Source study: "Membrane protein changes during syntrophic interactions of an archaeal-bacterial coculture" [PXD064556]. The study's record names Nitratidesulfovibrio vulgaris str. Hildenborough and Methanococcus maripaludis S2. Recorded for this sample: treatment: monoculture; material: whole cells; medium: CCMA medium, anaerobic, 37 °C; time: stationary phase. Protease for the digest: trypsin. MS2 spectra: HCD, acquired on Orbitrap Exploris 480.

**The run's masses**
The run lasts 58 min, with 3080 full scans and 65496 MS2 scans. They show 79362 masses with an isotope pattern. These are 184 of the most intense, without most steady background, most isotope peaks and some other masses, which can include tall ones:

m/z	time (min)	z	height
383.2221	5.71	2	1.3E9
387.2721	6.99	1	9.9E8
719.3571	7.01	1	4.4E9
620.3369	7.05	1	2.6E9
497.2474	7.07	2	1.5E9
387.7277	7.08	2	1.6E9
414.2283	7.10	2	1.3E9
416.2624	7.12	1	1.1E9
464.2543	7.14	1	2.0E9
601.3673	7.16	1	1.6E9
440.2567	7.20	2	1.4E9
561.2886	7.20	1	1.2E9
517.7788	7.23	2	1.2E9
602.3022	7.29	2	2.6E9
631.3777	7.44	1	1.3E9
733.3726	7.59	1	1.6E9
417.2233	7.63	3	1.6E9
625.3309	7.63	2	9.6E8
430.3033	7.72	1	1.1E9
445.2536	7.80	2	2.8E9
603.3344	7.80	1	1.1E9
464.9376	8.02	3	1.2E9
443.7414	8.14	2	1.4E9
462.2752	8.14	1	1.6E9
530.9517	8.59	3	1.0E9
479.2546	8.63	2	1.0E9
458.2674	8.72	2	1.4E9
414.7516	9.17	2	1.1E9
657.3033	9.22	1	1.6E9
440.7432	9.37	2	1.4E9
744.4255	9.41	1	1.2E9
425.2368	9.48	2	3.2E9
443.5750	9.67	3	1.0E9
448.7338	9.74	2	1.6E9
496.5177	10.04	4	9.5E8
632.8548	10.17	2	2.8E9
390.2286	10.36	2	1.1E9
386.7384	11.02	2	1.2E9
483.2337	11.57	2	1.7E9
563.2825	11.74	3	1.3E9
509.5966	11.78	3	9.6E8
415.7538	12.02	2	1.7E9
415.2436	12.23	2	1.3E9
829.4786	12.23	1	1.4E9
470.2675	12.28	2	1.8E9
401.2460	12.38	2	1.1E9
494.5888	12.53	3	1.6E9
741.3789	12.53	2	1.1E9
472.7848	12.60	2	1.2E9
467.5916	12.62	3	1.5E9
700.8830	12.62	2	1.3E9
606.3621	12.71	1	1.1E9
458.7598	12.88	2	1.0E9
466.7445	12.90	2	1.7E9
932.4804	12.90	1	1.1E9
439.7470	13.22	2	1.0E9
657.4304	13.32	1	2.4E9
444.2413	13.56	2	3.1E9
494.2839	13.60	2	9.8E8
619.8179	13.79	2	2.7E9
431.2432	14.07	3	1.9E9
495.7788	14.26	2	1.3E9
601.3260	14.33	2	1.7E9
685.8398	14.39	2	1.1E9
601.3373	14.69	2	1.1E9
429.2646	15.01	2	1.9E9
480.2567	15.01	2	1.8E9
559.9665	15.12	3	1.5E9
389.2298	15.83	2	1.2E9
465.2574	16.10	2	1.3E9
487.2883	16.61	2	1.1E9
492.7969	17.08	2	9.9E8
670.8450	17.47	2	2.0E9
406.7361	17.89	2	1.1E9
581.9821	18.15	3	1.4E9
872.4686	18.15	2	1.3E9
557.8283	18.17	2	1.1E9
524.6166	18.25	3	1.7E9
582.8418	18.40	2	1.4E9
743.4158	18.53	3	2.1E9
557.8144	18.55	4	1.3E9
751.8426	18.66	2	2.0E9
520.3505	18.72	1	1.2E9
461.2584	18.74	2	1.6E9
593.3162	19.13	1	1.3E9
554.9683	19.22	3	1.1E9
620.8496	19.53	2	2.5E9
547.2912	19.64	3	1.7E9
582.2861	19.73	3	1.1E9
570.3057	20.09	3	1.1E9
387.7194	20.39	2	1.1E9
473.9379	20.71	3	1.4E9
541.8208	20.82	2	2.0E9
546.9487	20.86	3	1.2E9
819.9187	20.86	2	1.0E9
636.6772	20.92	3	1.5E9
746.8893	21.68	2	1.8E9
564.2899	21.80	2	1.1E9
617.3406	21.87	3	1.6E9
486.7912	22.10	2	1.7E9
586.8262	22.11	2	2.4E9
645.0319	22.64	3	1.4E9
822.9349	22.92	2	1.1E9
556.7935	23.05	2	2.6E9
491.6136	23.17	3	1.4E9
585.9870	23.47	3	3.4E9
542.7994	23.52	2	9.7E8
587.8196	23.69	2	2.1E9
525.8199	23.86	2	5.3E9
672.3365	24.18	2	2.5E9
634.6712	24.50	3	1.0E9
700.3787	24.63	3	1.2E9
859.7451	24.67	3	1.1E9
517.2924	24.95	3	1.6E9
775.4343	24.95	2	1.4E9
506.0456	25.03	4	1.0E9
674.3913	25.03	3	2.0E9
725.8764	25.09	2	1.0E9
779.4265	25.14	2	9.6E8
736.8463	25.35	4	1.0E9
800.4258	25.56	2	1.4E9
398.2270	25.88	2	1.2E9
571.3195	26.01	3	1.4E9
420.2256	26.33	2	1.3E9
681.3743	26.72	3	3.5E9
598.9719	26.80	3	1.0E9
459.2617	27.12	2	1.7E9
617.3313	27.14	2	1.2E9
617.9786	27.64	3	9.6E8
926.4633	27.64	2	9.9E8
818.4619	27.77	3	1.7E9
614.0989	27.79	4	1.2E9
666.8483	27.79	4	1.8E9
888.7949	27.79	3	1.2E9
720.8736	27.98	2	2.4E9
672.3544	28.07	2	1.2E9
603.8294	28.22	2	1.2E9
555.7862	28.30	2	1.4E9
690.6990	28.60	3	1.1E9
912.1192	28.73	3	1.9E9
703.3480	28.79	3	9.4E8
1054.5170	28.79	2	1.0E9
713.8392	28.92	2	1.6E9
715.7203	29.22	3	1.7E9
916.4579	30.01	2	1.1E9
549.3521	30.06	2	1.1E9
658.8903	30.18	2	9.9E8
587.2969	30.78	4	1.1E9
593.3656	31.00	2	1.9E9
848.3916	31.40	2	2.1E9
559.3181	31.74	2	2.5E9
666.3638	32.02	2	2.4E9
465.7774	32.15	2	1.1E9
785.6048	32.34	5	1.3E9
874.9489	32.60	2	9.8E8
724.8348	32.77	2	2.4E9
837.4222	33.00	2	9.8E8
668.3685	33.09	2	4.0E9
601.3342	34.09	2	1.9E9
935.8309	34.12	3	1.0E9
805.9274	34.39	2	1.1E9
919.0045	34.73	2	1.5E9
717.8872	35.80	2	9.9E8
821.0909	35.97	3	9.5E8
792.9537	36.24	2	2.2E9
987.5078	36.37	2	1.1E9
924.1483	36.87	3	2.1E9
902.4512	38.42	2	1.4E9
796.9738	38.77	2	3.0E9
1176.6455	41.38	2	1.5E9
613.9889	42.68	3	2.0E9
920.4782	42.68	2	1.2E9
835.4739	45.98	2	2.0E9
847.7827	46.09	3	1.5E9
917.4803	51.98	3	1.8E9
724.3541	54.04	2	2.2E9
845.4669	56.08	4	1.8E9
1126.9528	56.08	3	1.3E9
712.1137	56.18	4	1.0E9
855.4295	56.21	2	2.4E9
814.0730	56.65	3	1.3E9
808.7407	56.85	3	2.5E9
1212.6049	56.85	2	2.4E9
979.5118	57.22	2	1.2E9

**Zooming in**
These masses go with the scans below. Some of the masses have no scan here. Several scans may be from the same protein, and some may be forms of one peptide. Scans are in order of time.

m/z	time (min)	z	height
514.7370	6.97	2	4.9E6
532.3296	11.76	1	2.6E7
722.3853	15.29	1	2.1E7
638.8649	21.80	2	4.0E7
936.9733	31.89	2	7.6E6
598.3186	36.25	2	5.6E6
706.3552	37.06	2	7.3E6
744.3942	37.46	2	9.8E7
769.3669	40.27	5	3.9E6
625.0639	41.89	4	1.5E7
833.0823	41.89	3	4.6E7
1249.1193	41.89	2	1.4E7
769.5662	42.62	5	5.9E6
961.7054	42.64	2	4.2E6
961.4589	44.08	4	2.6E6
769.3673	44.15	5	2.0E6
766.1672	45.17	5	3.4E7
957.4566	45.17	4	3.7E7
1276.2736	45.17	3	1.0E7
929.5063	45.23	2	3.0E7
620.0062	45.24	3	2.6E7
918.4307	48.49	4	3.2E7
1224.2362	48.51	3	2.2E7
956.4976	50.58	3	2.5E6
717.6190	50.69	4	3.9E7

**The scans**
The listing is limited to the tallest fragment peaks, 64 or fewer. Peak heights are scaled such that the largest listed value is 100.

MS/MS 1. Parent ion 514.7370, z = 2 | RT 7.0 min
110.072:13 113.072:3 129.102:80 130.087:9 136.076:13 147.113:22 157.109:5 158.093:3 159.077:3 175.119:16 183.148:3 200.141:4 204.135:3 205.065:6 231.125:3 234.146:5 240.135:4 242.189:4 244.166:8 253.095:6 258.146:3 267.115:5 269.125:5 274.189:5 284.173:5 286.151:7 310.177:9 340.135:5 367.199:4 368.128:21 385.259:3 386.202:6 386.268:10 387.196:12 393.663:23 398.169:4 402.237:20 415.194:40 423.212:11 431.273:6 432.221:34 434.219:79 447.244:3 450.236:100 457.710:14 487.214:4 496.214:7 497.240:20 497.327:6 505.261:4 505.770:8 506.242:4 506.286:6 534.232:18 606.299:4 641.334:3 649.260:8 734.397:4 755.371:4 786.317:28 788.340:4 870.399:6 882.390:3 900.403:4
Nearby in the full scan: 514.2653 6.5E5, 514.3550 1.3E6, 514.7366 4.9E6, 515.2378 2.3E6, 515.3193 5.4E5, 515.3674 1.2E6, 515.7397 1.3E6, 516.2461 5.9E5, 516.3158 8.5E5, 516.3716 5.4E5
Best hit: GTDNEEVHK 0.90
From: Fructose-1,6-bisphosphate aldolase/phosphatase (fbp, Q6M0F4)
Fragment assignments: [(129.102, "y1-H2O"), (147.113, "y1"), (110.072, "imm. H"), (130.087, "y1-NH3"), (870.399, "y7"), (284.173, "y2"), (755.371, "y6"), (641.334, "y5"), (159.077, "b2")]

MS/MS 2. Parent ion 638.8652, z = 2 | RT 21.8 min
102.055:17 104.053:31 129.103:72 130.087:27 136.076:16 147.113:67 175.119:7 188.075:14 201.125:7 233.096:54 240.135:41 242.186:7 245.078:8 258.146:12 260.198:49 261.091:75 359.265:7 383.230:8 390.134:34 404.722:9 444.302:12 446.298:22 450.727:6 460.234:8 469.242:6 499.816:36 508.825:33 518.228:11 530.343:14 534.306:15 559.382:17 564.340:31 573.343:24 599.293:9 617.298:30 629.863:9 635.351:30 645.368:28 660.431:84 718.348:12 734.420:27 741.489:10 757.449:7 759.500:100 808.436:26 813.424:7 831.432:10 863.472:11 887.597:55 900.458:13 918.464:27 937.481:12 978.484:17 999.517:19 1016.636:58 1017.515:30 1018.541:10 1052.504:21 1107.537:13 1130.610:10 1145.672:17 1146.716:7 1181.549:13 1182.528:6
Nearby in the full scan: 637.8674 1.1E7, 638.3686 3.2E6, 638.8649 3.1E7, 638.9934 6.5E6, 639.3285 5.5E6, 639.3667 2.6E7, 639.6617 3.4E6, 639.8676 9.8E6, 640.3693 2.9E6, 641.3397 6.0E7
Best hit: MEEKVTLSVIK 0.99
From: Fructose-1,6-bisphosphate aldolase/phosphatase (fbp, Q6M0F4)
Fragment assignments: [(759.500, "y7"), (660.431, "y6"), (261.091, "b2"), (129.103, "y1-H2O"), (147.113, "y1"), (1016.636, "y9"), (887.597, "y8"), (233.096, "a2"), (260.198, "y2"), (240.135, "EK-H2O internal"), (499.816, "y9-H2O^2"), (390.134, "b3"), (508.825, "y9^2"), (564.340, "y10-H2O^2"), (104.053, "imm. M"), (617.298, "b5"), (918.464, "b8"), (130.087, "y1-NH3"), (573.343, "y10^2"), (446.298, "y4"), (999.517, "b9-H2O"), (1145.672, "y10"), (559.382, "y5"), (102.055, "imm. E"), (900.458, "b8-H2O"), (718.348, "b6"), (258.146, "EK internal"), (444.302, "y8^2"), (518.228, "b4"), (741.489, "y7-H2O"), (1130.610, "b10"), (831.432, "b7"), (599.293, "b5-H2O"), (629.863, "precursor-H2O^2"), (813.424, "b7-H2O"), (201.125, "VT internal"), (242.186, "y2-H2O"), (359.265, "y3"), (450.727, "b8-H2O^2")]
Further peaks fit a co-eluting peptide: RYTLTVEDEYDLNKR [z=3] - y1 175.119, y4 530.343, b4 534.306, b5 635.351, y5 645.368, b6 734.420, y6 808.436, y7 937.481, y8 1052.504, b9 1107.537, y9 1181.549

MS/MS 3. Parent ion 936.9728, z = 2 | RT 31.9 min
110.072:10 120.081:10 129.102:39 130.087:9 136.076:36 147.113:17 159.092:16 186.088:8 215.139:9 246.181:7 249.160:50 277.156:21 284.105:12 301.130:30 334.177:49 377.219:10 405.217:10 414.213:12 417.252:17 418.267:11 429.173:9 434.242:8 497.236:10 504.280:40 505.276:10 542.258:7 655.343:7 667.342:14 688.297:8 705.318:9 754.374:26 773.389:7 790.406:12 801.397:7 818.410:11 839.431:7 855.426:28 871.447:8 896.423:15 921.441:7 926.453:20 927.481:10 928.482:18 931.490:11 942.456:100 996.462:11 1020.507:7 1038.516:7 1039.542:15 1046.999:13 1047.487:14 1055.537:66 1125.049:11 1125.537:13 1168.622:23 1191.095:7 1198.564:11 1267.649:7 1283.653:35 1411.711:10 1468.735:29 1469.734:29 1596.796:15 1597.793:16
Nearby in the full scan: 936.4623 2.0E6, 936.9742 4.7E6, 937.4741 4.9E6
Best hit: LYGAGQDLLSNSFSGNVK selected as M+3 0.60; alternatively LYGAGQDLLSN[+0.9840]SFSGNVK selected as M+2 0.30
Deamidation and a 13C precursor both add about 1 Da.
From: a variant or close relative of Fructose-1,6-bisphosphate aldolase/phosphatase (fbp, Q6M0F4)
Fragment assignments for the first candidate: [(249.160, "a2"), (334.177, "b3"), (504.280, "y5"), (129.102, "y1-H2O"), (136.076, "imm. Y"), (277.156, "b2"), (147.113, "y1"), (417.252, "y4"), (790.406, "a8"), (931.490, "b9"), (818.410, "b8"), (120.081, "imm. F"), (405.217, "b4"), (377.219, "a4"), (705.318, "b7"), (130.087, "y1-NH3"), (186.088, "GAG internal"), (688.297, "b7-NH3"), (921.441, "y9-H2O"), (246.181, "y2")]

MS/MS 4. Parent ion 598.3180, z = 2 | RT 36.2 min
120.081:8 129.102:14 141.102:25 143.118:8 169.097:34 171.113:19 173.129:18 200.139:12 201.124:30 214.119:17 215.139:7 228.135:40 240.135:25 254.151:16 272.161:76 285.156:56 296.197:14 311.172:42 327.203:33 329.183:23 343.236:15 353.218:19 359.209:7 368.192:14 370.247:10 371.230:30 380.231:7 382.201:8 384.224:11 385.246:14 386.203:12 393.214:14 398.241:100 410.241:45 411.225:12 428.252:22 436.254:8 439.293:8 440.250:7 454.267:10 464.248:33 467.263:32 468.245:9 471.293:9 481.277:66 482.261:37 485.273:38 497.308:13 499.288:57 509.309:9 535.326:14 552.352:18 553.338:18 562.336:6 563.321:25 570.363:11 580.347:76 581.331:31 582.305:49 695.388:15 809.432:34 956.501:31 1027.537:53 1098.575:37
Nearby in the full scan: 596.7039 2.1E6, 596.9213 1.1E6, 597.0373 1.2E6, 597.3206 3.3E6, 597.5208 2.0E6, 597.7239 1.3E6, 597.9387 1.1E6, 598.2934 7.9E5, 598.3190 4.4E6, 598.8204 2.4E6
Best hit: PAAFNLPFYR 0.99
From: Fructose-1,6-bisphosphate aldolase/phosphatase (fbp, Q6M0F4)
Fragment assignments: [(1027.537, "y8"), (582.305, "y4"), (1098.575, "y9"), (169.097, "b2"), (809.432, "y6"), (956.501, "y7"), (240.135, "b3"), (141.102, "a2"), (695.388, "y5"), (120.081, "imm. F")]

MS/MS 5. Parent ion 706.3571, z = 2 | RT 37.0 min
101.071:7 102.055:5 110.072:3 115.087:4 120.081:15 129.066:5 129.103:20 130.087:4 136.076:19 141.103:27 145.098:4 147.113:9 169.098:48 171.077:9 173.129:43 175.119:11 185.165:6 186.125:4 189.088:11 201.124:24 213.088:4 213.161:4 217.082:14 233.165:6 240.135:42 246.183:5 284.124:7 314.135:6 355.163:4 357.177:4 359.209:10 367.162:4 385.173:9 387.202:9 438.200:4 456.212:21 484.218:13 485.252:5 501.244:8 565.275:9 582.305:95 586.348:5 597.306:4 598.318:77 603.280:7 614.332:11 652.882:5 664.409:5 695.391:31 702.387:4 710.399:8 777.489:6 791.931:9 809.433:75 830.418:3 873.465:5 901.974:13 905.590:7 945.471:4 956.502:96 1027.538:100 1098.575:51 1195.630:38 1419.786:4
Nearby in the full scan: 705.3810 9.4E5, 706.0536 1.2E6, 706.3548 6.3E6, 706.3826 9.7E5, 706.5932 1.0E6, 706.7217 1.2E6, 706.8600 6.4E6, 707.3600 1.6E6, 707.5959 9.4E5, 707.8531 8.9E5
Relative to scan 4, this peptide measures about 216.08 Da heavier. Shared peaks include that scan's y4, y5, y6, y7, y8 and y9. Shifted by that mass: that scan's b2 to 385.173 (b4 here), b3 to 456.212 (b5 here).
Best hit: TDPAAFNLPFYR 0.99
From: Fructose-1,6-bisphosphate aldolase/phosphatase (fbp, Q6M0F4)
Fragment assignments: [(1027.538, "y8"), (956.502, "y7"), (582.305, "y4"), (598.318, "y10^2"), (809.433, "y6"), (1098.575, "y9"), (169.098, "PA internal"), (240.135, "PAA internal"), (1195.630, "y10"), (695.391, "y5"), (141.103, "PA-CO internal"), (456.212, "b5"), (136.076, "imm. Y"), (120.081, "imm. F"), (217.082, "b2"), (175.119, "y1"), (614.332, "PAAFNL internal"), (189.088, "a2"), (385.173, "b4"), (387.202, "PAAF internal"), (565.275, "y4-NH3"), (501.244, "PAAFN internal"), (603.280, "b6"), (284.124, "DPA internal"), (314.135, "b3"), (485.252, "y3"), (355.163, "DPAA internal"), (367.162, "b4-H2O"), (438.200, "b5-H2O"), (213.088, "DP internal"), (357.177, "a4")]

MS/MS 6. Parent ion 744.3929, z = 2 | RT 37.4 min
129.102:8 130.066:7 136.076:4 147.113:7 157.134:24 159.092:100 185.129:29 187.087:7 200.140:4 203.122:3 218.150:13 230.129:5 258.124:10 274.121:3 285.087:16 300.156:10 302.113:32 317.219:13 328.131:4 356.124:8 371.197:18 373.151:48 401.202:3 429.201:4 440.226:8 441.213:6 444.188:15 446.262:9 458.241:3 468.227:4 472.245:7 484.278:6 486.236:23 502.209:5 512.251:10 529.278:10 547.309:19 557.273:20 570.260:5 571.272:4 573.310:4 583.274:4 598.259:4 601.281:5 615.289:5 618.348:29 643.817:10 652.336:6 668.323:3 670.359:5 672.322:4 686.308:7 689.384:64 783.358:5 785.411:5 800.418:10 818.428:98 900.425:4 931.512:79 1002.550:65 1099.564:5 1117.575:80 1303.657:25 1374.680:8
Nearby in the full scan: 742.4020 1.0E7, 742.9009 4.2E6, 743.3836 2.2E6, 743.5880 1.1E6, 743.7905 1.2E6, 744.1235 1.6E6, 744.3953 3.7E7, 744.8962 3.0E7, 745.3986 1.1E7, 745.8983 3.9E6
Best hit: LAWDALEAATEVAK 0.99
From: Fructose-1,6-bisphosphate aldolase/phosphatase (fbp, Q6M0F4)
Fragment assignments: [(159.092, "imm. W"), (818.428, "y8"), (1117.575, "y11"), (931.512, "y9"), (1002.550, "y10"), (689.384, "y7"), (373.151, "AWD internal"), (302.113, "WD internal"), (618.348, "y6"), (185.129, "b2"), (1303.657, "y12"), (157.134, "a2"), (486.236, "b4"), (557.273, "b5"), (547.309, "y5"), (444.188, "AWDA internal"), (317.219, "y3"), (218.150, "y2"), (258.124, "AW internal"), (529.278, "a5"), (300.156, "DAL internal"), (643.817, "y12-NH3^2"), (800.418, "y8-H2O"), (446.262, "y4"), (129.102, "y1-H2O"), (147.113, "y1"), (652.336, "y12^2"), (670.359, "b6"), (1099.564, "y11-H2O"), (230.129, "AW-CO internal"), (429.201, "DALE internal"), (200.140, "y2-H2O"), (468.227, "b4-H2O"), (401.202, "y8-NH3^2"), (458.241, "a4"), (274.121, "WD-CO internal")]

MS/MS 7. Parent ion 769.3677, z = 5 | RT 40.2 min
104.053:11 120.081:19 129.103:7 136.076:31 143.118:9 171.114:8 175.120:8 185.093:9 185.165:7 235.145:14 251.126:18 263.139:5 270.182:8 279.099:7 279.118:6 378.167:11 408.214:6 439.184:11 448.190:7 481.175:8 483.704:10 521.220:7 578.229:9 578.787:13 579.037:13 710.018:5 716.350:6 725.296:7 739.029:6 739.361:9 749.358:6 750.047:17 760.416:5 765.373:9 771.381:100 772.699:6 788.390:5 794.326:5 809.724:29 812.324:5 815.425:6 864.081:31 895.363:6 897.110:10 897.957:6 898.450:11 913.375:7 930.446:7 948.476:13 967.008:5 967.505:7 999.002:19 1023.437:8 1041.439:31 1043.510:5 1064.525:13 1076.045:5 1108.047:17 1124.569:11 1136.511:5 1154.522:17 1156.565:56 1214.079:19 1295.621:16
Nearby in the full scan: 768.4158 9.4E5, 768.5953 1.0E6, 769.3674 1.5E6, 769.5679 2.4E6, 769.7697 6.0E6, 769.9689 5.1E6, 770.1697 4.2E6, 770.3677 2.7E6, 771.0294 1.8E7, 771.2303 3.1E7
Best hit: MFSDPFSTAGLVYDPSMTTGFRYEVLDVM[+15.9949]EHKR 0.99
From: Fructose-1,6-bisphosphate aldolase/phosphatase (fbp, Q6M0F4)
Fragment assignments: [(771.381, "y19^3"), (1156.565, "y19^2"), (136.076, "imm. Y"), (864.081, "y21^3"), (1041.439, "b10"), (809.724, "y20^3"), (999.002, "y16^2"), (120.081, "imm. F"), (1214.079, "y20^2"), (251.126, "a2"), (1154.522, "b11"), (1108.047, "y18^2"), (1295.621, "y21^2"), (235.145, "VY-CO internal"), (1064.525, "y17^2"), (948.476, "y15^2"), (104.053, "imm. M"), (1124.569, "y19-CH4SO^2"), (378.167, "VYD internal"), (897.110, "y22^3"), (578.229, "b5"), (185.093, "PS internal"), (739.361, "y18^3 M+1"), (143.118, "GL-CO internal"), (175.120, "y1"), (481.175, "b4"), (270.182, "GLV internal"), (1023.437, "b10-H2O"), (171.114, "GL internal"), (725.296, "b6"), (967.505, "y16-CH4SO^2 M+1"), (930.446, "y7"), (913.375, "b8"), (279.099, "YD internal"), (408.214, "y6^2"), (279.118, "b2"), (897.957, "y14^2"), (815.425, "y6"), (895.363, "b8-H2O"), (739.029, "y18^3"), (716.350, "y5"), (812.324, "b7"), (794.326, "b7-H2O"), (967.008, "y16-CH4SO^2"), (1136.511, "b11-H2O"), (1076.045, "y18-CH4SO^2"), (263.139, "VY internal"), (710.018, "y17^3")]

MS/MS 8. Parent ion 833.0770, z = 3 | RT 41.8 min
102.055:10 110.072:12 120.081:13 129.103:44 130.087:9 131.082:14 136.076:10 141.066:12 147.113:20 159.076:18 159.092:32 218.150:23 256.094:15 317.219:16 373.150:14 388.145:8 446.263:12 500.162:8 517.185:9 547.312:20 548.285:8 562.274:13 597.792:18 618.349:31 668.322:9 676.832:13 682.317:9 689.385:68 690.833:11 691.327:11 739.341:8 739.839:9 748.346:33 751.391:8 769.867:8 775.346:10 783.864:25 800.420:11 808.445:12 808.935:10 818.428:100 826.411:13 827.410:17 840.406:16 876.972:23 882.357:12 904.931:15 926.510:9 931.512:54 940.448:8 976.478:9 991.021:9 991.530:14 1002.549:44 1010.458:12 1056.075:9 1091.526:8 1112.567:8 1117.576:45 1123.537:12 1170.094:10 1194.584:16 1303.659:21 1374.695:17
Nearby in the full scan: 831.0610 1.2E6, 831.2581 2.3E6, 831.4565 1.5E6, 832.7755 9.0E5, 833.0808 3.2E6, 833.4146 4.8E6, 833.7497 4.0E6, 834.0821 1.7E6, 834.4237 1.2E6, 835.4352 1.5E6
Compared with scan 6, the neutral mass is about 1009.44 Da heavier. Shared peaks include scan 6's y5, y6, y7, y8, y9, y10, y11 and y12. Moved by the same mass: scan 6's b2 to 1194.584 (b11 here).
Best hit: GTDNEEVHKLAWDALEAATEVAK 0.99
From: Fructose-1,6-bisphosphate aldolase/phosphatase (fbp, Q6M0F4)
Fragment assignments: [(818.428, "y8"), (689.385, "y7"), (931.512, "y9"), (1117.576, "y11"), (129.103, "y1-H2O"), (1002.549, "y10"), (748.346, "b13^2"), (159.092, "imm. W"), (618.349, "y6"), (783.864, "b14^2"), (218.150, "y2"), (876.972, "y16^2"), (1303.659, "y12"), (147.113, "y1"), (547.312, "y5"), (597.792, "b11^2"), (159.076, "b2"), (827.410, "precursor-NH3^3"), (1374.695, "y13"), (317.219, "y3"), (1194.584, "b11"), (840.406, "b15^2"), (904.931, "b16^2"), (256.094, "b3-H2O"), (131.082, "a2"), (373.150, "AWD internal"), (991.530, "y18^2 M+1"), (562.274, "b10^2"), (446.263, "y4"), (110.072, "imm. H"), (1010.458, "b9"), (141.066, "b2-H2O"), (882.357, "b8"), (808.445, "y15^2"), (1123.537, "b10"), (690.833, "b12^2"), (800.420, "y8-H2O"), (102.055, "imm. E"), (775.346, "b14-NH3^2"), (1170.094, "y21^2"), (517.185, "b5"), (130.087, "y1-NH3"), (739.839, "b13-NH3^2"), (926.510, "y17^2"), (682.317, "b12-NH3^2"), (991.021, "y18^2"), (1112.567, "y20^2"), (500.162, "b5-NH3"), (739.341, "b13-H2O^2"), (940.448, "b17^2"), (388.145, "b4")]

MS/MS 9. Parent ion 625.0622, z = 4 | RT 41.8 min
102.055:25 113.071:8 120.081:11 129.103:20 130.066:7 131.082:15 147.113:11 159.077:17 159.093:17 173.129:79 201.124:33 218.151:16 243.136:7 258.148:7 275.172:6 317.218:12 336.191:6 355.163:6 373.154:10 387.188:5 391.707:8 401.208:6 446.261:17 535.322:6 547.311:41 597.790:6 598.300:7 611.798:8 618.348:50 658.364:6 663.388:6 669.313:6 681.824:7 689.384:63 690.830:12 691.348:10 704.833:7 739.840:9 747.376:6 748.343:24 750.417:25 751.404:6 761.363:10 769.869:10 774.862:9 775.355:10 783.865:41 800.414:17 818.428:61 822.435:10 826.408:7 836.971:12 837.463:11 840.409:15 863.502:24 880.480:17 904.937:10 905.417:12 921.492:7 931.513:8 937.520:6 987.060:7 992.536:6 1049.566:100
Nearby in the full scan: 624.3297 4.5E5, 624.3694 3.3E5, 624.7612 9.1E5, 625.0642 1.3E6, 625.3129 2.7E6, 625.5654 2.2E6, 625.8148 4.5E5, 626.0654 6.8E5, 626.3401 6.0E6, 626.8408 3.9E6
Same neutral mass as scan 8, at another charge and at about the same time. The peaks in common include that scan's y2, y3, y4, y5, y6, y7, y8 and y9.
Best hit: GTDNEEVHKLAWDALEAATEVAK 0.99
From: Fructose-1,6-bisphosphate aldolase/phosphatase (fbp, Q6M0F4)
Fragment assignments: [(689.384, "y7"), (818.428, "y8"), (618.348, "y6"), (783.865, "b14^2"), (547.311, "y5"), (201.124, "y2-NH3"), (102.055, "imm. E"), (748.343, "b13^2"), (129.103, "y1-H2O"), (159.093, "imm. W"), (800.414, "y8-H2O"), (446.261, "y4"), (159.077, "b2"), (218.151, "y2"), (131.082, "a2"), (840.409, "b15^2"), (317.218, "y3"), (690.830, "b12^2"), (147.113, "y1"), (904.937, "b16^2"), (775.355, "b14-NH3^2"), (373.154, "AWD internal"), (774.862, "b14-H2O^2"), (739.840, "b13-NH3^2"), (931.513, "y9"), (681.824, "b12-H2O^2"), (243.136, "LE internal"), (336.191, "y7-H2O^2"), (597.790, "b11^2"), (401.208, "y8-NH3^2")]

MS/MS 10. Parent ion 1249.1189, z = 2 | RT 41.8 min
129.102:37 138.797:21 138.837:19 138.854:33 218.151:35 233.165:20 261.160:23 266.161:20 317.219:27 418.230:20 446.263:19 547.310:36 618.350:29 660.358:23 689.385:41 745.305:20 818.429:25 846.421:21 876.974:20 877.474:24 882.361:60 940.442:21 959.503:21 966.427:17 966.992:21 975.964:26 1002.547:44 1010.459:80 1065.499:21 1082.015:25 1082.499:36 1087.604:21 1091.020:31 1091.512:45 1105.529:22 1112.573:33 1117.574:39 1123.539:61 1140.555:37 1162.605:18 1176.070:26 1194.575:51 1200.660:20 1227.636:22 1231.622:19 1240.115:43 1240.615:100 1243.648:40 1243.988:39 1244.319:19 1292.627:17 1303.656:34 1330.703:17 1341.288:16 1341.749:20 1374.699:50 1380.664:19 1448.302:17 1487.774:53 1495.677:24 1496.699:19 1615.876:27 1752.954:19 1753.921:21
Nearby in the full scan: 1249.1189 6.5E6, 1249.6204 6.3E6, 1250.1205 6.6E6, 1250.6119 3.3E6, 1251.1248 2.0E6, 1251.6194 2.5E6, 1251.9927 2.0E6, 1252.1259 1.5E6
Same neutral mass as scan 9, at another charge and at about the same time. Recurring here: that scan's y2, y3, y4, y5, y6, y7 and y8.
Best hit: GTDNEEVHKLAWDALEAATEVAK 0.99
From: Fructose-1,6-bisphosphate aldolase/phosphatase (fbp, Q6M0F4)
Fragment assignments: [(1240.615, "precursor-NH3^2"), (1010.459, "b9"), (1123.539, "b10"), (882.361, "b8"), (1487.774, "y14"), (1194.575, "b11"), (1374.699, "y13"), (1002.547, "y10"), (1240.115, "precursor-H2O^2"), (689.385, "y7"), (1117.574, "y11"), (1140.555, "b21^2"), (129.102, "y1-H2O"), (547.310, "y5"), (1082.499, "b20-NH3^2"), (218.151, "y2"), (1303.656, "y12"), (1112.573, "y20^2"), (1091.020, "b20^2"), (618.350, "y6"), (317.219, "y3"), (1615.876, "y15"), (1176.070, "b22^2"), (975.964, "b18^2"), (818.429, "y8"), (1082.015, "b20-H2O^2"), (877.474, "y16^2 M+1"), (1495.677, "b13"), (1105.529, "b10-H2O"), (940.442, "b17^2"), (745.305, "b7"), (266.161, "HK internal"), (876.974, "y16^2"), (446.263, "y4"), (1380.664, "b12"), (1752.954, "y16")]
Further peaks fit a co-eluting peptide: FLMDESKDVNINIGEKVSVLNAEIKLADIEAEAK [z=3] - b2 261.160, y4 418.230, y6 660.358, y8 846.421, y9 959.503, b8 966.427, b9 1065.499, y10 1087.604, b11 1292.627

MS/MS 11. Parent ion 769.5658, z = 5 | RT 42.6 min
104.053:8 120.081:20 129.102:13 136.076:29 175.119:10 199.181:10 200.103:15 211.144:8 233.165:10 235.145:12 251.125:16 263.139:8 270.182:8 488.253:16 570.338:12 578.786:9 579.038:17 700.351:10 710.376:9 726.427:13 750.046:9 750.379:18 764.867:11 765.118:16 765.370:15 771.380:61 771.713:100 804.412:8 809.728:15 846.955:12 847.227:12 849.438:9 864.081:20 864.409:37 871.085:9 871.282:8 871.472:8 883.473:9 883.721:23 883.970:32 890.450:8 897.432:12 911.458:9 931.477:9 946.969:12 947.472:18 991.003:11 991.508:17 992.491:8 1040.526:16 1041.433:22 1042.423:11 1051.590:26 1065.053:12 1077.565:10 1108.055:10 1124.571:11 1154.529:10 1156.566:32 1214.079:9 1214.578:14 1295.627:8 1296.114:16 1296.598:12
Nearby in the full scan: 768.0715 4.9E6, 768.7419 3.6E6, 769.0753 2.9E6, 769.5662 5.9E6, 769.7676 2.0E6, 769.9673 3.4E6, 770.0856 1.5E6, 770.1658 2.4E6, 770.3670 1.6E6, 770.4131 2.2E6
Best hit: MFSDPFSTAGLVYDPSM[+15.9949]TTGFRYEVLDVMEHKR selected as M+1 0.75; alternatively MFSDPFSTAGLVYDP[+15.9949]SMTTGFRYEVLDVMEHKR selected as M+1 0.05; alternatively something else 0.20
The doubt is over which residue is modified.
From: Fructose-1,6-bisphosphate aldolase/phosphatase (fbp, Q6M0F4)
Fragment assignments for the first candidate: [(771.713, "y19^3 M+1"), (771.380, "y19^3"), (864.409, "y21^3 M+1"), (1156.566, "y19^2"), (136.076, "imm. Y"), (1041.433, "b10"), (120.081, "imm. F"), (864.081, "y21^3"), (991.508, "y16^2 M+1"), (251.125, "a2"), (809.728, "y20^3"), (1214.578, "y20^2 M+1"), (897.432, "y7-NH3"), (991.003, "y16^2"), (1124.571, "y19-CH4SO^2"), (1154.529, "b11"), (1108.055, "y18^2"), (700.351, "y5"), (175.119, "y1"), (931.477, "y15-H2O^2"), (1214.079, "y20^2"), (104.053, "imm. M"), (1295.627, "y21^2"), (270.182, "GLV internal")]

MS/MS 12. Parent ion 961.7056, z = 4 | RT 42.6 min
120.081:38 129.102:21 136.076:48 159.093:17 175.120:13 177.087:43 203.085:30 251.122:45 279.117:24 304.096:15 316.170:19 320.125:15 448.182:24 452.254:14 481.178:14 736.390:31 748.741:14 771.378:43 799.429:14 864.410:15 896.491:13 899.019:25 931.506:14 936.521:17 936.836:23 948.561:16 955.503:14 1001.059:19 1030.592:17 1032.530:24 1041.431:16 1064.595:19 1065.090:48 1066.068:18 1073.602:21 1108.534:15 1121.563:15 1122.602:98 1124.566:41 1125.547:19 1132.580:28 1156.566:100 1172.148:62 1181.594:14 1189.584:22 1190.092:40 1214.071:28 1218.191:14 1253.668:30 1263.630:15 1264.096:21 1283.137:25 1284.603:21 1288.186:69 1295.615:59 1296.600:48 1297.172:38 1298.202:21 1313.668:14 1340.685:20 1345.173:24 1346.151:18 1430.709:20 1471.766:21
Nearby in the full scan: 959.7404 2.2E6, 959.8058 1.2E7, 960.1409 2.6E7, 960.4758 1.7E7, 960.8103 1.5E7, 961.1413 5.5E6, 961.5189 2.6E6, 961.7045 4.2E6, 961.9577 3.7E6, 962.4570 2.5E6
Best hit: MFSDPFSTAGLVYDPSM[+15.9949]TTGFRYEVLDVMEHKR selected as M+1 0.70; alternatively MFSDPFSTAGLVYDPSMTTGFRYEVLDVM[+15.9949]EHKR selected as M+1 0.10; alternatively MFSDPFSTAGLVYDP[+15.9949]SMTTGFRYEVLDVMEHKR selected as M+1 0.10; alternatively something else 0.10
The doubt is over which residue is modified.
From: Fructose-1,6-bisphosphate aldolase/phosphatase (fbp, Q6M0F4)
Fragment assignments for the first candidate: [(1156.566, "y19^2"), (1295.615, "y21^2"), (136.076, "imm. Y"), (251.122, "a2"), (771.378, "y19^3"), (1124.566, "y19-CH4SO^2"), (120.081, "imm. F"), (1214.071, "y20^2"), (279.117, "b2"), (1041.431, "b10"), (799.429, "y6"), (481.178, "b4"), (175.120, "y1")]

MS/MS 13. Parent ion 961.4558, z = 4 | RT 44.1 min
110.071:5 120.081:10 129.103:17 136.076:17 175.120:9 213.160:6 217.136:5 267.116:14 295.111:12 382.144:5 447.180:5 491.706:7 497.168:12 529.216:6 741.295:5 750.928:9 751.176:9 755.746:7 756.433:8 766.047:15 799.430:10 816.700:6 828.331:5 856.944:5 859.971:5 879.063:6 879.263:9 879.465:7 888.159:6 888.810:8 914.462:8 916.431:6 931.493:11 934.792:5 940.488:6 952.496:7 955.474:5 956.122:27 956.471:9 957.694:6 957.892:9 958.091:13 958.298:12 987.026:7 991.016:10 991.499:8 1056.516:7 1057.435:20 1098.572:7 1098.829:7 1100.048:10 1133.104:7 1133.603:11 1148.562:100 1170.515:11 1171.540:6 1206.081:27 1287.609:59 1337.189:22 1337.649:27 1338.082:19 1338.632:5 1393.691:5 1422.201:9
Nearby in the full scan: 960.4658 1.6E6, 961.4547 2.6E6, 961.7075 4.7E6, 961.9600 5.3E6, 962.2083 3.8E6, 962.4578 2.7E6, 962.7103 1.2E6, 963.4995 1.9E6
Best hit: M[+15.9949]FSDPFSTAGLVYDPSMTTGFRYEVLDVMEHKR 0.99
From: Fructose-1,6-bisphosphate aldolase/phosphatase (fbp, Q6M0F4)
Fragment assignments: [(1148.562, "y19^2"), (1287.609, "y21^2"), (1206.081, "y20^2"), (1057.435, "b10"), (136.076, "imm. Y"), (766.047, "y19^3"), (267.116, "a2"), (497.168, "b4"), (295.111, "b2"), (1170.515, "b11"), (1100.048, "y18^2"), (799.430, "y6"), (120.081, "imm. F"), (991.016, "y16^2"), (1422.201, "y24^2"), (175.120, "y1"), (914.462, "y7"), (1056.516, "y17^2"), (940.488, "y15^2"), (213.160, "LV internal"), (382.144, "b3"), (1393.691, "y23^2"), (741.295, "b6"), (110.071, "imm. H"), (828.331, "b7")]

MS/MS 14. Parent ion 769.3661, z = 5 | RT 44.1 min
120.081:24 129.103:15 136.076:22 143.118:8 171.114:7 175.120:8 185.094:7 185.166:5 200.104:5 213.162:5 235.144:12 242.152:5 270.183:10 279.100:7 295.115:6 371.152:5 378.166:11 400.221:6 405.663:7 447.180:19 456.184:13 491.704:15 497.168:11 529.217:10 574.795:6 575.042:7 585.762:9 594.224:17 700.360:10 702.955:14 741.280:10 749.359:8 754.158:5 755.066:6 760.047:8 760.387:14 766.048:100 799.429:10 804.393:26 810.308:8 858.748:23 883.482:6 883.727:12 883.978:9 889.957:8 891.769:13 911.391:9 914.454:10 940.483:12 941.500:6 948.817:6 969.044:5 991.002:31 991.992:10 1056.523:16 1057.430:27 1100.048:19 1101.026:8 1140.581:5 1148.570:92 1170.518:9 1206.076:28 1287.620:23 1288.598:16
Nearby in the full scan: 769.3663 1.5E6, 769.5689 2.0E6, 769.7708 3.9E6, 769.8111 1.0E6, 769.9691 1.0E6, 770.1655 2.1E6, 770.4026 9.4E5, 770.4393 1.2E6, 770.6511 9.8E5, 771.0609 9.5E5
The same neutral mass as scan 13, at another charge and at about the same time. The peaks in common include scan 13's y15^2, y16^2, y17^2, y18^2, y19^2, y19^3, y20^2 and y21^2.
Best hit: M[+15.9949]FSDPFSTAGLVYDPSMTTGFRYEVLDVMEHKR 0.99
From: Fructose-1,6-bisphosphate aldolase/phosphatase (fbp, Q6M0F4)
Fragment assignments: [(766.048, "y19^3"), (1148.570, "y19^2"), (991.002, "y16^2"), (1206.076, "y20^2"), (1057.430, "b10"), (804.393, "y20^3"), (120.081, "imm. F"), (1287.620, "y21^2"), (858.748, "y21^3"), (136.076, "imm. Y"), (1100.048, "y18^2"), (594.224, "b5"), (1056.523, "y17^2"), (891.769, "y22^3"), (940.483, "y15^2"), (497.168, "b4"), (378.166, "VYD internal"), (700.360, "y5"), (914.454, "y7"), (270.183, "GLV internal"), (799.429, "y6"), (1170.518, "b11"), (889.957, "y14^2"), (810.308, "b7-H2O"), (143.118, "GL-CO internal"), (175.120, "y1"), (279.100, "YD internal"), (171.114, "GL internal"), (185.094, "PS internal"), (400.221, "y6^2"), (295.115, "b2"), (185.166, "LV-CO internal"), (242.152, "AGL internal"), (213.162, "LV internal")]

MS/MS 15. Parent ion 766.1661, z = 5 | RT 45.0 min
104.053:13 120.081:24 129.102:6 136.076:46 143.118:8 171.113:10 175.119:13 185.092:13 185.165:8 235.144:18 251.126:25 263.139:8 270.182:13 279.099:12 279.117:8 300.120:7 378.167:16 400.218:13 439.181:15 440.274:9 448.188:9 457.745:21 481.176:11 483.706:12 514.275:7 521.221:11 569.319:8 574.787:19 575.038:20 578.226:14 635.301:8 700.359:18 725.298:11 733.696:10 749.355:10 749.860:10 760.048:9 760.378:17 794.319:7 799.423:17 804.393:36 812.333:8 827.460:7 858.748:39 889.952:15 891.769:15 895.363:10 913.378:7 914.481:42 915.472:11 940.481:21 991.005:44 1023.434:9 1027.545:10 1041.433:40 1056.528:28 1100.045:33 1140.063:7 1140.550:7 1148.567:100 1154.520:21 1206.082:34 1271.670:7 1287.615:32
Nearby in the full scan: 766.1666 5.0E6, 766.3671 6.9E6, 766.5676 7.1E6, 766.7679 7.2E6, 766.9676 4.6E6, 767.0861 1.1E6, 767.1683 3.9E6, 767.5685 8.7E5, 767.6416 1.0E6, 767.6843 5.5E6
Relative to scan 13, the neutral mass is about 16.00 Da lighter. Recurring here: that scan's y6, y15^2, y16^2, y17^2, y18^2, y19^2, y20^2 and y21^2. Moved by the same mass: scan 13's b2 to 279.117, b4 to 481.176, b6 to 725.298, b7 to 812.333, b10 to 1041.433.
Best hit: MFSDPFSTAGLVYDPSMTTGFRYEVLDVMEHKR 0.99
From: Fructose-1,6-bisphosphate aldolase/phosphatase (fbp, Q6M0F4)
Fragment assignments: [(1148.567, "y19^2"), (136.076, "imm. Y"), (991.005, "y16^2"), (1041.433, "b10"), (858.748, "y21^3"), (804.393, "y20^3"), (1206.082, "y20^2"), (1100.045, "y18^2"), (1287.615, "y21^2"), (1056.528, "y17^2"), (251.126, "a2"), (120.081, "imm. F"), (940.481, "y15^2"), (1154.520, "b11"), (235.144, "VY-CO internal"), (700.359, "y5"), (799.423, "y6"), (378.167, "VYD internal"), (889.952, "y14^2"), (891.769, "y22^3"), (578.226, "b5"), (175.119, "y1"), (104.053, "imm. M"), (185.092, "PS internal"), (270.182, "GLV internal"), (400.218, "y6^2"), (279.099, "YD internal"), (725.298, "b6"), (481.176, "b4"), (1027.545, "y8"), (733.696, "y18^3"), (895.363, "b8-H2O"), (171.113, "GL internal"), (440.274, "y3"), (1023.434, "b10-H2O"), (279.117, "b2"), (143.118, "GL-CO internal"), (812.333, "b7"), (263.139, "VY internal"), (569.319, "y4"), (913.378, "b8"), (794.319, "b7-H2O"), (1140.063, "y19-NH3^2"), (300.120, "SDP internal"), (514.275, "y8^2")]

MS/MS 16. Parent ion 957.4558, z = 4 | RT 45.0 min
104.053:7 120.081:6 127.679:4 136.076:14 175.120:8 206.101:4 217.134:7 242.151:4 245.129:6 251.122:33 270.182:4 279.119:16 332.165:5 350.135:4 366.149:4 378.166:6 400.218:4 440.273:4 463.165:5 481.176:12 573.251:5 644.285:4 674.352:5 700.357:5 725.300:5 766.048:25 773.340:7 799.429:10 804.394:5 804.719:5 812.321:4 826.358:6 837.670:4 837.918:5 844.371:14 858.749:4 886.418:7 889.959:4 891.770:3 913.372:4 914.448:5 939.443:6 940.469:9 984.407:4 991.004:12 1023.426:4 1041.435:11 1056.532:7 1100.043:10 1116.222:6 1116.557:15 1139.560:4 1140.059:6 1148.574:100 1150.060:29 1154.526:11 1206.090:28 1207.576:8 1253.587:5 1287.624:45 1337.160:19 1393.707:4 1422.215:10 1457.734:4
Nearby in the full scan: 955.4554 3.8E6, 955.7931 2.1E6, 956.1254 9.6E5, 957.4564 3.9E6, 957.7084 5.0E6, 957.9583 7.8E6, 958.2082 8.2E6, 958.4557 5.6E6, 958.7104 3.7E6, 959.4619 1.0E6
Same neutral mass as scan 15, at another charge and at about the same time. Recurring here: that scan's y17^2, y18^2, y19^2, y20^2, y20^3, y21^2, y21^3 and y22^3.
Best hit: MFSDPFSTAGLVYDPSMTTGFRYEVLDVMEHKR 0.99
From: Fructose-1,6-bisphosphate aldolase/phosphatase (fbp, Q6M0F4)
Fragment assignments: [(1148.574, "y19^2"), (1287.624, "y21^2"), (251.122, "a2"), (1206.090, "y20^2"), (766.048, "y19^3"), (1337.160, "y22^2"), (279.119, "b2"), (1116.557, "y29^3 M+1"), (136.076, "imm. Y"), (481.176, "b4"), (991.004, "y16^2"), (1041.435, "b10"), (1154.526, "b11"), (1100.043, "y18^2"), (1422.215, "y24^2"), (799.429, "y6"), (940.469, "y15^2"), (175.120, "y1"), (104.053, "imm. M"), (1056.532, "y17^2"), (217.134, "PF-CO internal"), (245.129, "PF internal"), (120.081, "imm. F"), (1140.059, "y19-NH3^2"), (378.166, "VYD internal"), (1116.222, "y29^3"), (700.357, "y5"), (914.448, "y7"), (804.394, "y20^3"), (725.300, "b6"), (1253.587, "b12"), (463.165, "b4-H2O"), (400.218, "y6^2"), (440.273, "y3"), (858.749, "y21^3"), (913.372, "b8"), (270.182, "GLV internal"), (366.149, "b3"), (812.321, "b7"), (1457.734, "y25^2"), (889.959, "y14^2"), (242.151, "AGL internal"), (350.135, "FSD internal"), (984.407, "b9"), (1393.707, "y23^2"), (1023.426, "b10-H2O"), (1139.560, "y19-H2O^2"), (891.770, "y22^3")]

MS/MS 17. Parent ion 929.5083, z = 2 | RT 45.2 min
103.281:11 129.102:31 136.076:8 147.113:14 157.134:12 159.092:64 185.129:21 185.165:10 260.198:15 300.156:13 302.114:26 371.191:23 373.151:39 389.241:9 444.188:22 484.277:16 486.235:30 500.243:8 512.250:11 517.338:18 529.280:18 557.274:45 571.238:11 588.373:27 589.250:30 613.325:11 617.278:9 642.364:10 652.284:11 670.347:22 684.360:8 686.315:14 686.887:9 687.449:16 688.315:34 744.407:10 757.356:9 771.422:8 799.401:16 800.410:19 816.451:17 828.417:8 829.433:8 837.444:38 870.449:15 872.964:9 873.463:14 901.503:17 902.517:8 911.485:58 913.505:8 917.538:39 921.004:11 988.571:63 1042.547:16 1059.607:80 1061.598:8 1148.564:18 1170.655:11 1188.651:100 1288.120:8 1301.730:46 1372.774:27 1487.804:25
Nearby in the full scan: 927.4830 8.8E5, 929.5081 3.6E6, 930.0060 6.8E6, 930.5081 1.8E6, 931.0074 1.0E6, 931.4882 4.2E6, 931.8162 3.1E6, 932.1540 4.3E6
Relative to scan 6, the neutral mass is about 370.23 Da heavier. The peaks in common include scan 6's b2, b4, b5 and y1. Shifted by that mass: scan 6's y2 to 588.373 (y5 here), y3 to 687.449 (y6 here), y5 to 917.538 (y8 here), y6 to 988.571 (y9 here), y7 to 1059.607 (y10 here).
Best hit: LAWDALEAATEVAKELK 0.99
From: Fructose-1,6-bisphosphate aldolase/phosphatase (fbp, Q6M0F4)
Fragment assignments: [(1188.651, "y11"), (1059.607, "y10"), (159.092, "imm. W"), (988.571, "y9"), (1301.730, "y12"), (557.274, "b5"), (373.151, "AWD internal"), (917.538, "y8"), (837.444, "y15^2"), (129.102, "y1-H2O"), (486.235, "b4"), (1372.774, "y13"), (588.373, "y5"), (302.114, "WD internal"), (1487.804, "y14"), (444.188, "AWDA internal"), (185.129, "b2"), (517.338, "y4"), (529.280, "a5"), (799.401, "b7"), (687.449, "y6"), (260.198, "y2"), (873.463, "y16^2 M+1"), (147.113, "y1"), (300.156, "DAL internal"), (157.134, "a2"), (642.364, "y12-H2O^2"), (744.407, "y14^2"), (389.241, "y3"), (686.887, "y13^2"), (872.964, "y16^2")]

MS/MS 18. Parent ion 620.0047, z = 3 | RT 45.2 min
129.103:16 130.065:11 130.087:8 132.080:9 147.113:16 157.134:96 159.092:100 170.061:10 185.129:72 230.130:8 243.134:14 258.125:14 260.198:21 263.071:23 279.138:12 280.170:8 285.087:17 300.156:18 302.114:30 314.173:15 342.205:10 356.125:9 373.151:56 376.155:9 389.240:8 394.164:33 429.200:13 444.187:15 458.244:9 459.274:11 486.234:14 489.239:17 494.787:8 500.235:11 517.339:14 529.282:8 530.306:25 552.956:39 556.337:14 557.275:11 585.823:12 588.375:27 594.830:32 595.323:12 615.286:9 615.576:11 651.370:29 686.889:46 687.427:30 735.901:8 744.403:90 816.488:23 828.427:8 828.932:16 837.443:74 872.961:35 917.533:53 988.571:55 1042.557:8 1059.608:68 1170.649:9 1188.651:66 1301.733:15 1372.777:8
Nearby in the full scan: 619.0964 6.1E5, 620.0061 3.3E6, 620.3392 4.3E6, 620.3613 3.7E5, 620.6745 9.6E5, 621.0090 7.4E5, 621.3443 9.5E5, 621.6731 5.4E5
The same neutral mass as scan 17, at another charge and at about the same time. The peaks in common include scan 17's y10, y11, y12, y13, y13^2, y14^2, y15^2 and y16^2.
Best hit: LAWDALEAATEVAKELK 0.99
From: Fructose-1,6-bisphosphate aldolase/phosphatase (fbp, Q6M0F4)
Fragment assignments: [(159.092, "imm. W"), (157.134, "a2"), (744.403, "y14^2"), (837.443, "y15^2"), (185.129, "b2"), (1059.608, "y10"), (1188.651, "y11"), (373.151, "AWD internal"), (988.571, "y9"), (917.533, "y8"), (686.889, "y13^2"), (872.961, "y16^2"), (594.830, "y11^2"), (302.114, "WD internal"), (651.370, "y12^2"), (588.375, "y5"), (530.306, "y10^2"), (816.488, "y7"), (260.198, "y2"), (300.156, "DAL internal"), (828.932, "y15-NH3^2"), (129.103, "y1-H2O"), (147.113, "y1"), (314.173, "ALE internal"), (1301.733, "y12"), (444.187, "AWDA internal"), (486.234, "b4"), (243.134, "LE internal"), (258.125, "AW internal"), (517.339, "y4"), (429.200, "DALE internal"), (585.823, "y11-H2O^2"), (459.274, "y8^2"), (557.275, "b5"), (1170.649, "y11-H2O"), (458.244, "a4"), (1372.777, "y13"), (494.787, "y9^2"), (389.240, "y3"), (529.282, "a5"), (130.087, "y1-NH3"), (230.130, "AW-CO internal")]

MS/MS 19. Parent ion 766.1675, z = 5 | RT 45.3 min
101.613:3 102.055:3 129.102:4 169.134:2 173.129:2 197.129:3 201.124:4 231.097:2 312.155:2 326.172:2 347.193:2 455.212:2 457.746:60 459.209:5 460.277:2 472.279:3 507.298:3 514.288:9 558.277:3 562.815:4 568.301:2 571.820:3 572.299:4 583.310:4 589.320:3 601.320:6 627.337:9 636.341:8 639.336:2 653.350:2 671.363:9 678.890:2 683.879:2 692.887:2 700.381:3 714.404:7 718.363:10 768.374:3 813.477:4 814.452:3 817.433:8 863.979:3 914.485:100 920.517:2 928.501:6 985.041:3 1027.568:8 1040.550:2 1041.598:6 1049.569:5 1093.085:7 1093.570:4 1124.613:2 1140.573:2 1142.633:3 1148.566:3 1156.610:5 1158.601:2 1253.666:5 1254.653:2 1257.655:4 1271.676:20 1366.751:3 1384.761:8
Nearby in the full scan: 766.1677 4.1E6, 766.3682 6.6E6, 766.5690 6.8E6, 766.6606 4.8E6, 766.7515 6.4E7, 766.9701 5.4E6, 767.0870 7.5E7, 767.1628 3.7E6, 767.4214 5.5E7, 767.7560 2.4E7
Best hit: unknown
Part of the spectrum fits: LSEELVKELTELPVEELAEK [z=3] - b2 201.124, y3 347.193, b4 459.209, y4 460.277, y5 589.320, b6 671.363, y6 718.363, y7 817.433, y8 914.485, b8 928.501, y9 1027.568, b10 1142.633, y10 1156.610, y11 1257.655, b11 1271.676, b12 1384.761

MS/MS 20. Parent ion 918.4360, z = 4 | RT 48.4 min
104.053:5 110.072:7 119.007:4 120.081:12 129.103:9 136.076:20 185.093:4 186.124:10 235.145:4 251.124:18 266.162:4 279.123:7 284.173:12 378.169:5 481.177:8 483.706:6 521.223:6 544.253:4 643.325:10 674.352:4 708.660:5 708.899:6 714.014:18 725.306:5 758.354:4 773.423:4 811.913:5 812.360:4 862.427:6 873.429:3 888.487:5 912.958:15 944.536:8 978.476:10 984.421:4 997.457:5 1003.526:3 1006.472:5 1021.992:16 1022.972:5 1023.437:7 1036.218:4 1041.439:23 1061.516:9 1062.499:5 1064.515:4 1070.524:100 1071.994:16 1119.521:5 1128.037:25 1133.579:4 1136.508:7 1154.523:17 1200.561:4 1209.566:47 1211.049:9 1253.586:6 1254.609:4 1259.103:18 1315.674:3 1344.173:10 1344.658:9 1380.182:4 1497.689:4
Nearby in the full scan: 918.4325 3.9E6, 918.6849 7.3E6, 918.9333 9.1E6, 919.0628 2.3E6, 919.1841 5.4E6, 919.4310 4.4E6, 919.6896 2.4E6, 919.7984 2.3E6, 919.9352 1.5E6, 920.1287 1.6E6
Compared with scan 16, this peptide measures about 156.08 Da lighter. The peaks in common include that scan's b4, b6, b9, b10, b11 and b12. Moved by the same mass, divided by the ion's charge: that scan's y7 to 758.354 (y6 here), y14^2 to 811.913 (y13^2 here), y15^2 to 862.427 (y14^2 here), y16^2 to 912.958 (y15^2 here), y17^2 to 978.476 (y16^2 here).
Best hit: MFSDPFSTAGLVYDPSMTTGFRYEVLDVMEHK 0.99
From: Fructose-1,6-bisphosphate aldolase/phosphatase (fbp, Q6M0F4)
Fragment assignments: [(1070.524, "y18^2"), (1209.566, "y20^2"), (1128.037, "y19^2"), (1041.439, "b10"), (136.076, "imm. Y"), (714.014, "y18^3"), (251.124, "a2"), (1259.103, "y21^2"), (1154.523, "b11"), (1021.992, "y17^2"), (912.958, "y15^2"), (284.173, "y2"), (120.081, "imm. F"), (643.325, "y5"), (978.476, "y16^2"), (129.103, "y1-H2O"), (1061.516, "y18-H2O^2"), (481.177, "b4"), (110.072, "imm. H"), (1023.437, "b10-H2O"), (1136.508, "b11-H2O"), (1253.586, "b12"), (862.427, "y14^2"), (725.306, "b6"), (104.053, "imm. M"), (1119.521, "y19-NH3^2"), (378.169, "VYD internal"), (811.913, "y13^2"), (266.162, "y2-H2O"), (1200.561, "y20-H2O^2"), (984.421, "b9"), (758.354, "y6"), (185.093, "PS internal"), (544.253, "y4")]

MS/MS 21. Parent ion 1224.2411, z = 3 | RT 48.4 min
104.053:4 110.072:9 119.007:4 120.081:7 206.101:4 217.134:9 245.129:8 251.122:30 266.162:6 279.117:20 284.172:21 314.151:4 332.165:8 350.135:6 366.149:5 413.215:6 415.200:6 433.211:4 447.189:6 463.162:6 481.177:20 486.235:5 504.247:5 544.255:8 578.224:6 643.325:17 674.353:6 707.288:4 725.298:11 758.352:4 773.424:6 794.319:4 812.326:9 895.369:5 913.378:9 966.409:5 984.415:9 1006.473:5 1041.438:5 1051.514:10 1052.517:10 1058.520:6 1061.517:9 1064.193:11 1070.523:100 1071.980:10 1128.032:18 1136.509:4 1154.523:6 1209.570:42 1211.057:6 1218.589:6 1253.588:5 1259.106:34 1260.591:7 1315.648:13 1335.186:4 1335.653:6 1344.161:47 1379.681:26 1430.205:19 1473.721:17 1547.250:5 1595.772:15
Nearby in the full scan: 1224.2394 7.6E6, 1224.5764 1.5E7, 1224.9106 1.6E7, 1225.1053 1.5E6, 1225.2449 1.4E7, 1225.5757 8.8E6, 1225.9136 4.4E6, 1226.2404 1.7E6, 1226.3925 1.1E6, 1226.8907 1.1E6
The same neutral mass as scan 20, at another charge and at about the same time. The peaks in common include scan 20's y2, y4, y5, y6, y18^2, y19^2, y20^2 and y21^2.
Best hit: MFSDPFSTAGLVYDPSMTTGFRYEVLDVMEHK 0.99
From: Fructose-1,6-bisphosphate aldolase/phosphatase (fbp, Q6M0F4)
Fragment assignments: [(1070.523, "y18^2"), (1344.161, "y23^2"), (1209.570, "y20^2"), (1259.106, "y21^2"), (251.122, "a2"), (1379.681, "y24^2"), (284.172, "y2"), (279.117, "b2"), (481.177, "b4"), (1430.205, "y25^2"), (1128.032, "y19^2"), (643.325, "y5"), (1473.721, "y26^2"), (1595.772, "y28^2"), (1315.648, "y22^2"), (725.298, "b6"), (984.415, "b9"), (1061.517, "y18-H2O^2"), (217.134, "PF-CO internal"), (812.326, "b7"), (913.378, "b8"), (110.072, "imm. H"), (245.129, "PF internal"), (544.255, "y4"), (332.165, "PFS internal"), (120.081, "imm. F"), (350.135, "FSD internal"), (266.162, "y2-H2O"), (1154.523, "b11"), (447.189, "FSDP internal"), (463.162, "b4-H2O"), (413.215, "y3"), (578.224, "b5"), (366.149, "b3"), (966.409, "b9-H2O"), (1547.250, "y27^2"), (1253.588, "b12"), (895.369, "b8-H2O"), (1041.438, "b10"), (504.247, "PFSTA internal"), (104.053, "imm. M"), (1136.509, "b11-H2O"), (314.151, "PFS-H2O internal"), (433.211, "PFST internal"), (758.352, "y6"), (707.288, "b6-H2O"), (794.319, "b7-H2O")]

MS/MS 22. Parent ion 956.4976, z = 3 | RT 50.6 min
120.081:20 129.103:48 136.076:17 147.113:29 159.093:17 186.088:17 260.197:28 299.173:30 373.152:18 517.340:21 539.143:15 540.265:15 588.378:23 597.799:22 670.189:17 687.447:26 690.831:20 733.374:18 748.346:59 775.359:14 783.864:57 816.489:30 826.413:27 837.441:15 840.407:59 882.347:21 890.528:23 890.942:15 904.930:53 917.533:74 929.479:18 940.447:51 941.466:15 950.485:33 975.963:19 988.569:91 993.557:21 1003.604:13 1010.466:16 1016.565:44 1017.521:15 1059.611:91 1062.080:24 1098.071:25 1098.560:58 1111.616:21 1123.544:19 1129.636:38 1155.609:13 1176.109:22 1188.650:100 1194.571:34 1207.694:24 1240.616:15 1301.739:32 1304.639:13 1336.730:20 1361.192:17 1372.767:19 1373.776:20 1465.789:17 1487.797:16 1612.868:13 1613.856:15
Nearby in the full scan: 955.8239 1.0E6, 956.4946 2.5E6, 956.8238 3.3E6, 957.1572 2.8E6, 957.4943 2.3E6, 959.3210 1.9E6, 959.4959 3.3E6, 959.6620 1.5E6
Compared with scan 10, the neutral mass is about 370.25 Da heavier. Recurring here: scan 10's b8, b9, b10, b11, b17^2 and b18^2. Moved by the same mass, divided by the ion's charge: that scan's b22^2 to 1361.192 (b25^2 here), y7 to 1059.611 (y10 here), y8 to 1188.650 (y11 here), y10 to 1372.767 (y13 here), y11 to 1487.797 (y14 here).
Best hit: GTDNEEVHKLAWDALEAATEVAKELK 0.90
From: Fructose-1,6-bisphosphate aldolase/phosphatase (fbp, Q6M0F4)
Fragment assignments: [(1188.650, "y11"), (988.569, "y9"), (1059.611, "y10"), (917.533, "y8"), (748.346, "b13^2"), (840.407, "b15^2"), (783.864, "b14^2"), (904.930, "b16^2"), (940.447, "b17^2"), (129.103, "y1-H2O"), (1194.571, "b11"), (950.485, "precursor-H2O^3"), (1301.739, "y12"), (816.489, "y7"), (147.113, "y1"), (260.197, "y2"), (687.447, "y6"), (1062.080, "y19^2"), (588.378, "y5"), (597.799, "b11^2"), (882.347, "b8"), (517.340, "y4"), (1111.616, "y20^2"), (993.557, "y18^2"), (690.831, "b12^2"), (1373.776, "y13 M+1"), (975.963, "b18^2"), (1372.767, "y13"), (1123.544, "b10"), (373.152, "AWD internal"), (1361.192, "b25^2"), (159.093, "imm. W"), (1010.466, "b9"), (1487.797, "y14"), (837.441, "y15^2"), (775.359, "b14-NH3^2"), (1304.639, "b24^2")]
Further peaks fit a co-eluting peptide: NALFEEGFISLTLTEVK [z=2] - b2 186.088, b3 299.173, y8 890.528, y9 1003.604, y11 1207.694, y13 1465.789

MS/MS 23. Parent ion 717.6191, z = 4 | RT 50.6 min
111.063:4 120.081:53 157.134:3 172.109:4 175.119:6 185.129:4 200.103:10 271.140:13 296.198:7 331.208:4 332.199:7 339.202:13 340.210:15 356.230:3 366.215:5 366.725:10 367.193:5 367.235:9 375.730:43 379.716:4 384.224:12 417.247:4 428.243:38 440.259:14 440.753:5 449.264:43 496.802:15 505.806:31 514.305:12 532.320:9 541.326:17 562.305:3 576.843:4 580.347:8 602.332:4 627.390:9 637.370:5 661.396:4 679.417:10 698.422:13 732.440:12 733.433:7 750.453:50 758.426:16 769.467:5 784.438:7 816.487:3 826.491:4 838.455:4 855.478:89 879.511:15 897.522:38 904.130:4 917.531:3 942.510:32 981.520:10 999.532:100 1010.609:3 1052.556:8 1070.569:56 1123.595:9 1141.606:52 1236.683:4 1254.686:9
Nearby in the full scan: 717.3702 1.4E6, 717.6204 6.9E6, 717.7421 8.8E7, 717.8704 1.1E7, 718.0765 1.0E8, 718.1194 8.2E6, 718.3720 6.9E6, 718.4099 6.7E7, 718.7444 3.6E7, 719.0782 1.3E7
Best hit: GTDNEEVHKLAWDALEAATEVAKELK 0.60; alternatively something else 0.40
From: Fructose-1,6-bisphosphate aldolase/phosphatase (fbp, Q6M0F4), if the peptide is right
Fragment assignments: [(784.438, "y21^3"), (917.531, "y8"), (816.487, "y7")]
Further peaks fit a co-eluting peptide: QAAIPVVAFIAAGSPPMILER [z=3] - y1 175.119, b2 200.103, b3 271.140, b4 384.224, y3 417.247, b6 580.347, b7 679.417, b8 750.453, y6 758.426, y7 855.478, b9 897.522, y8 942.510, y9 999.532, b10 1010.609, y10 1070.569, y11 1141.606, y12 1254.686

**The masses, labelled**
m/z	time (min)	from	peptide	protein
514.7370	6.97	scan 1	GTDNEEVHK	fbp
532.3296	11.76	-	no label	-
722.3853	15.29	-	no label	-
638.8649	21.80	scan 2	MEEKVTLSVIK	fbp
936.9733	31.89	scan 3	LYGAGQDLLSNSFSGNVK selected as M+3 (uncertain)	a variant or close relative of fbp
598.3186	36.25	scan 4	PAAFNLPFYR	fbp
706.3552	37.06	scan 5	TDPAAFNLPFYR	fbp
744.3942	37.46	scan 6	LAWDALEAATEVAK	fbp
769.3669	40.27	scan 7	MFSDPFSTAGLVYDPSMTTGFRYEVLDVM[+15.9949]EHKR	fbp
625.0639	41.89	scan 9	GTDNEEVHKLAWDALEAATEVAK	fbp
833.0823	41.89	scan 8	GTDNEEVHKLAWDALEAATEVAK	fbp
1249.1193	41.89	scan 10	GTDNEEVHKLAWDALEAATEVAK	fbp
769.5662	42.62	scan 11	MFSDPFSTAGLVYDPSM[+15.9949]TTGFRYEVLDVMEHKR selected as M+1 (site uncertain)	fbp
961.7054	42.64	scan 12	MFSDPFSTAGLVYDPSM[+15.9949]TTGFRYEVLDVMEHKR selected as M+1 (site uncertain)	fbp
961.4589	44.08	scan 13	M[+15.9949]FSDPFSTAGLVYDPSMTTGFRYEVLDVMEHKR	fbp
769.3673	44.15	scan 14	M[+15.9949]FSDPFSTAGLVYDPSMTTGFRYEVLDVMEHKR	fbp
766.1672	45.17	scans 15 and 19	MFSDPFSTAGLVYDPSMTTGFRYEVLDVMEHKR	fbp
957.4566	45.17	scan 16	MFSDPFSTAGLVYDPSMTTGFRYEVLDVMEHKR	fbp
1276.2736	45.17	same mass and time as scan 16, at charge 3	MFSDPFSTAGLVYDPSMTTGFRYEVLDVMEHKR	fbp
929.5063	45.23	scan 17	LAWDALEAATEVAKELK	fbp
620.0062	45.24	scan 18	LAWDALEAATEVAKELK	fbp
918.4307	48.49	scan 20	MFSDPFSTAGLVYDPSMTTGFRYEVLDVMEHK	fbp
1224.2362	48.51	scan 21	MFSDPFSTAGLVYDPSMTTGFRYEVLDVMEHK	fbp
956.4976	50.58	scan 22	GTDNEEVHKLAWDALEAATEVAKELK	fbp
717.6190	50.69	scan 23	GTDNEEVHKLAWDALEAATEVAKELK (uncertain)	fbp, if the peptide is right

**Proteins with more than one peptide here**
- Scans 1, 2, 3, 4, 5, 6, 7, 8, 9, 10, 11, 12, 13, 14, 15, 16, 17, 18, 20, 21 and 22: 11 peptides of Fructose-1,6-bisphosphate aldolase/phosphatase (fbp, Q6M0F4) or of its close relatives. Scan 23 may belong here too.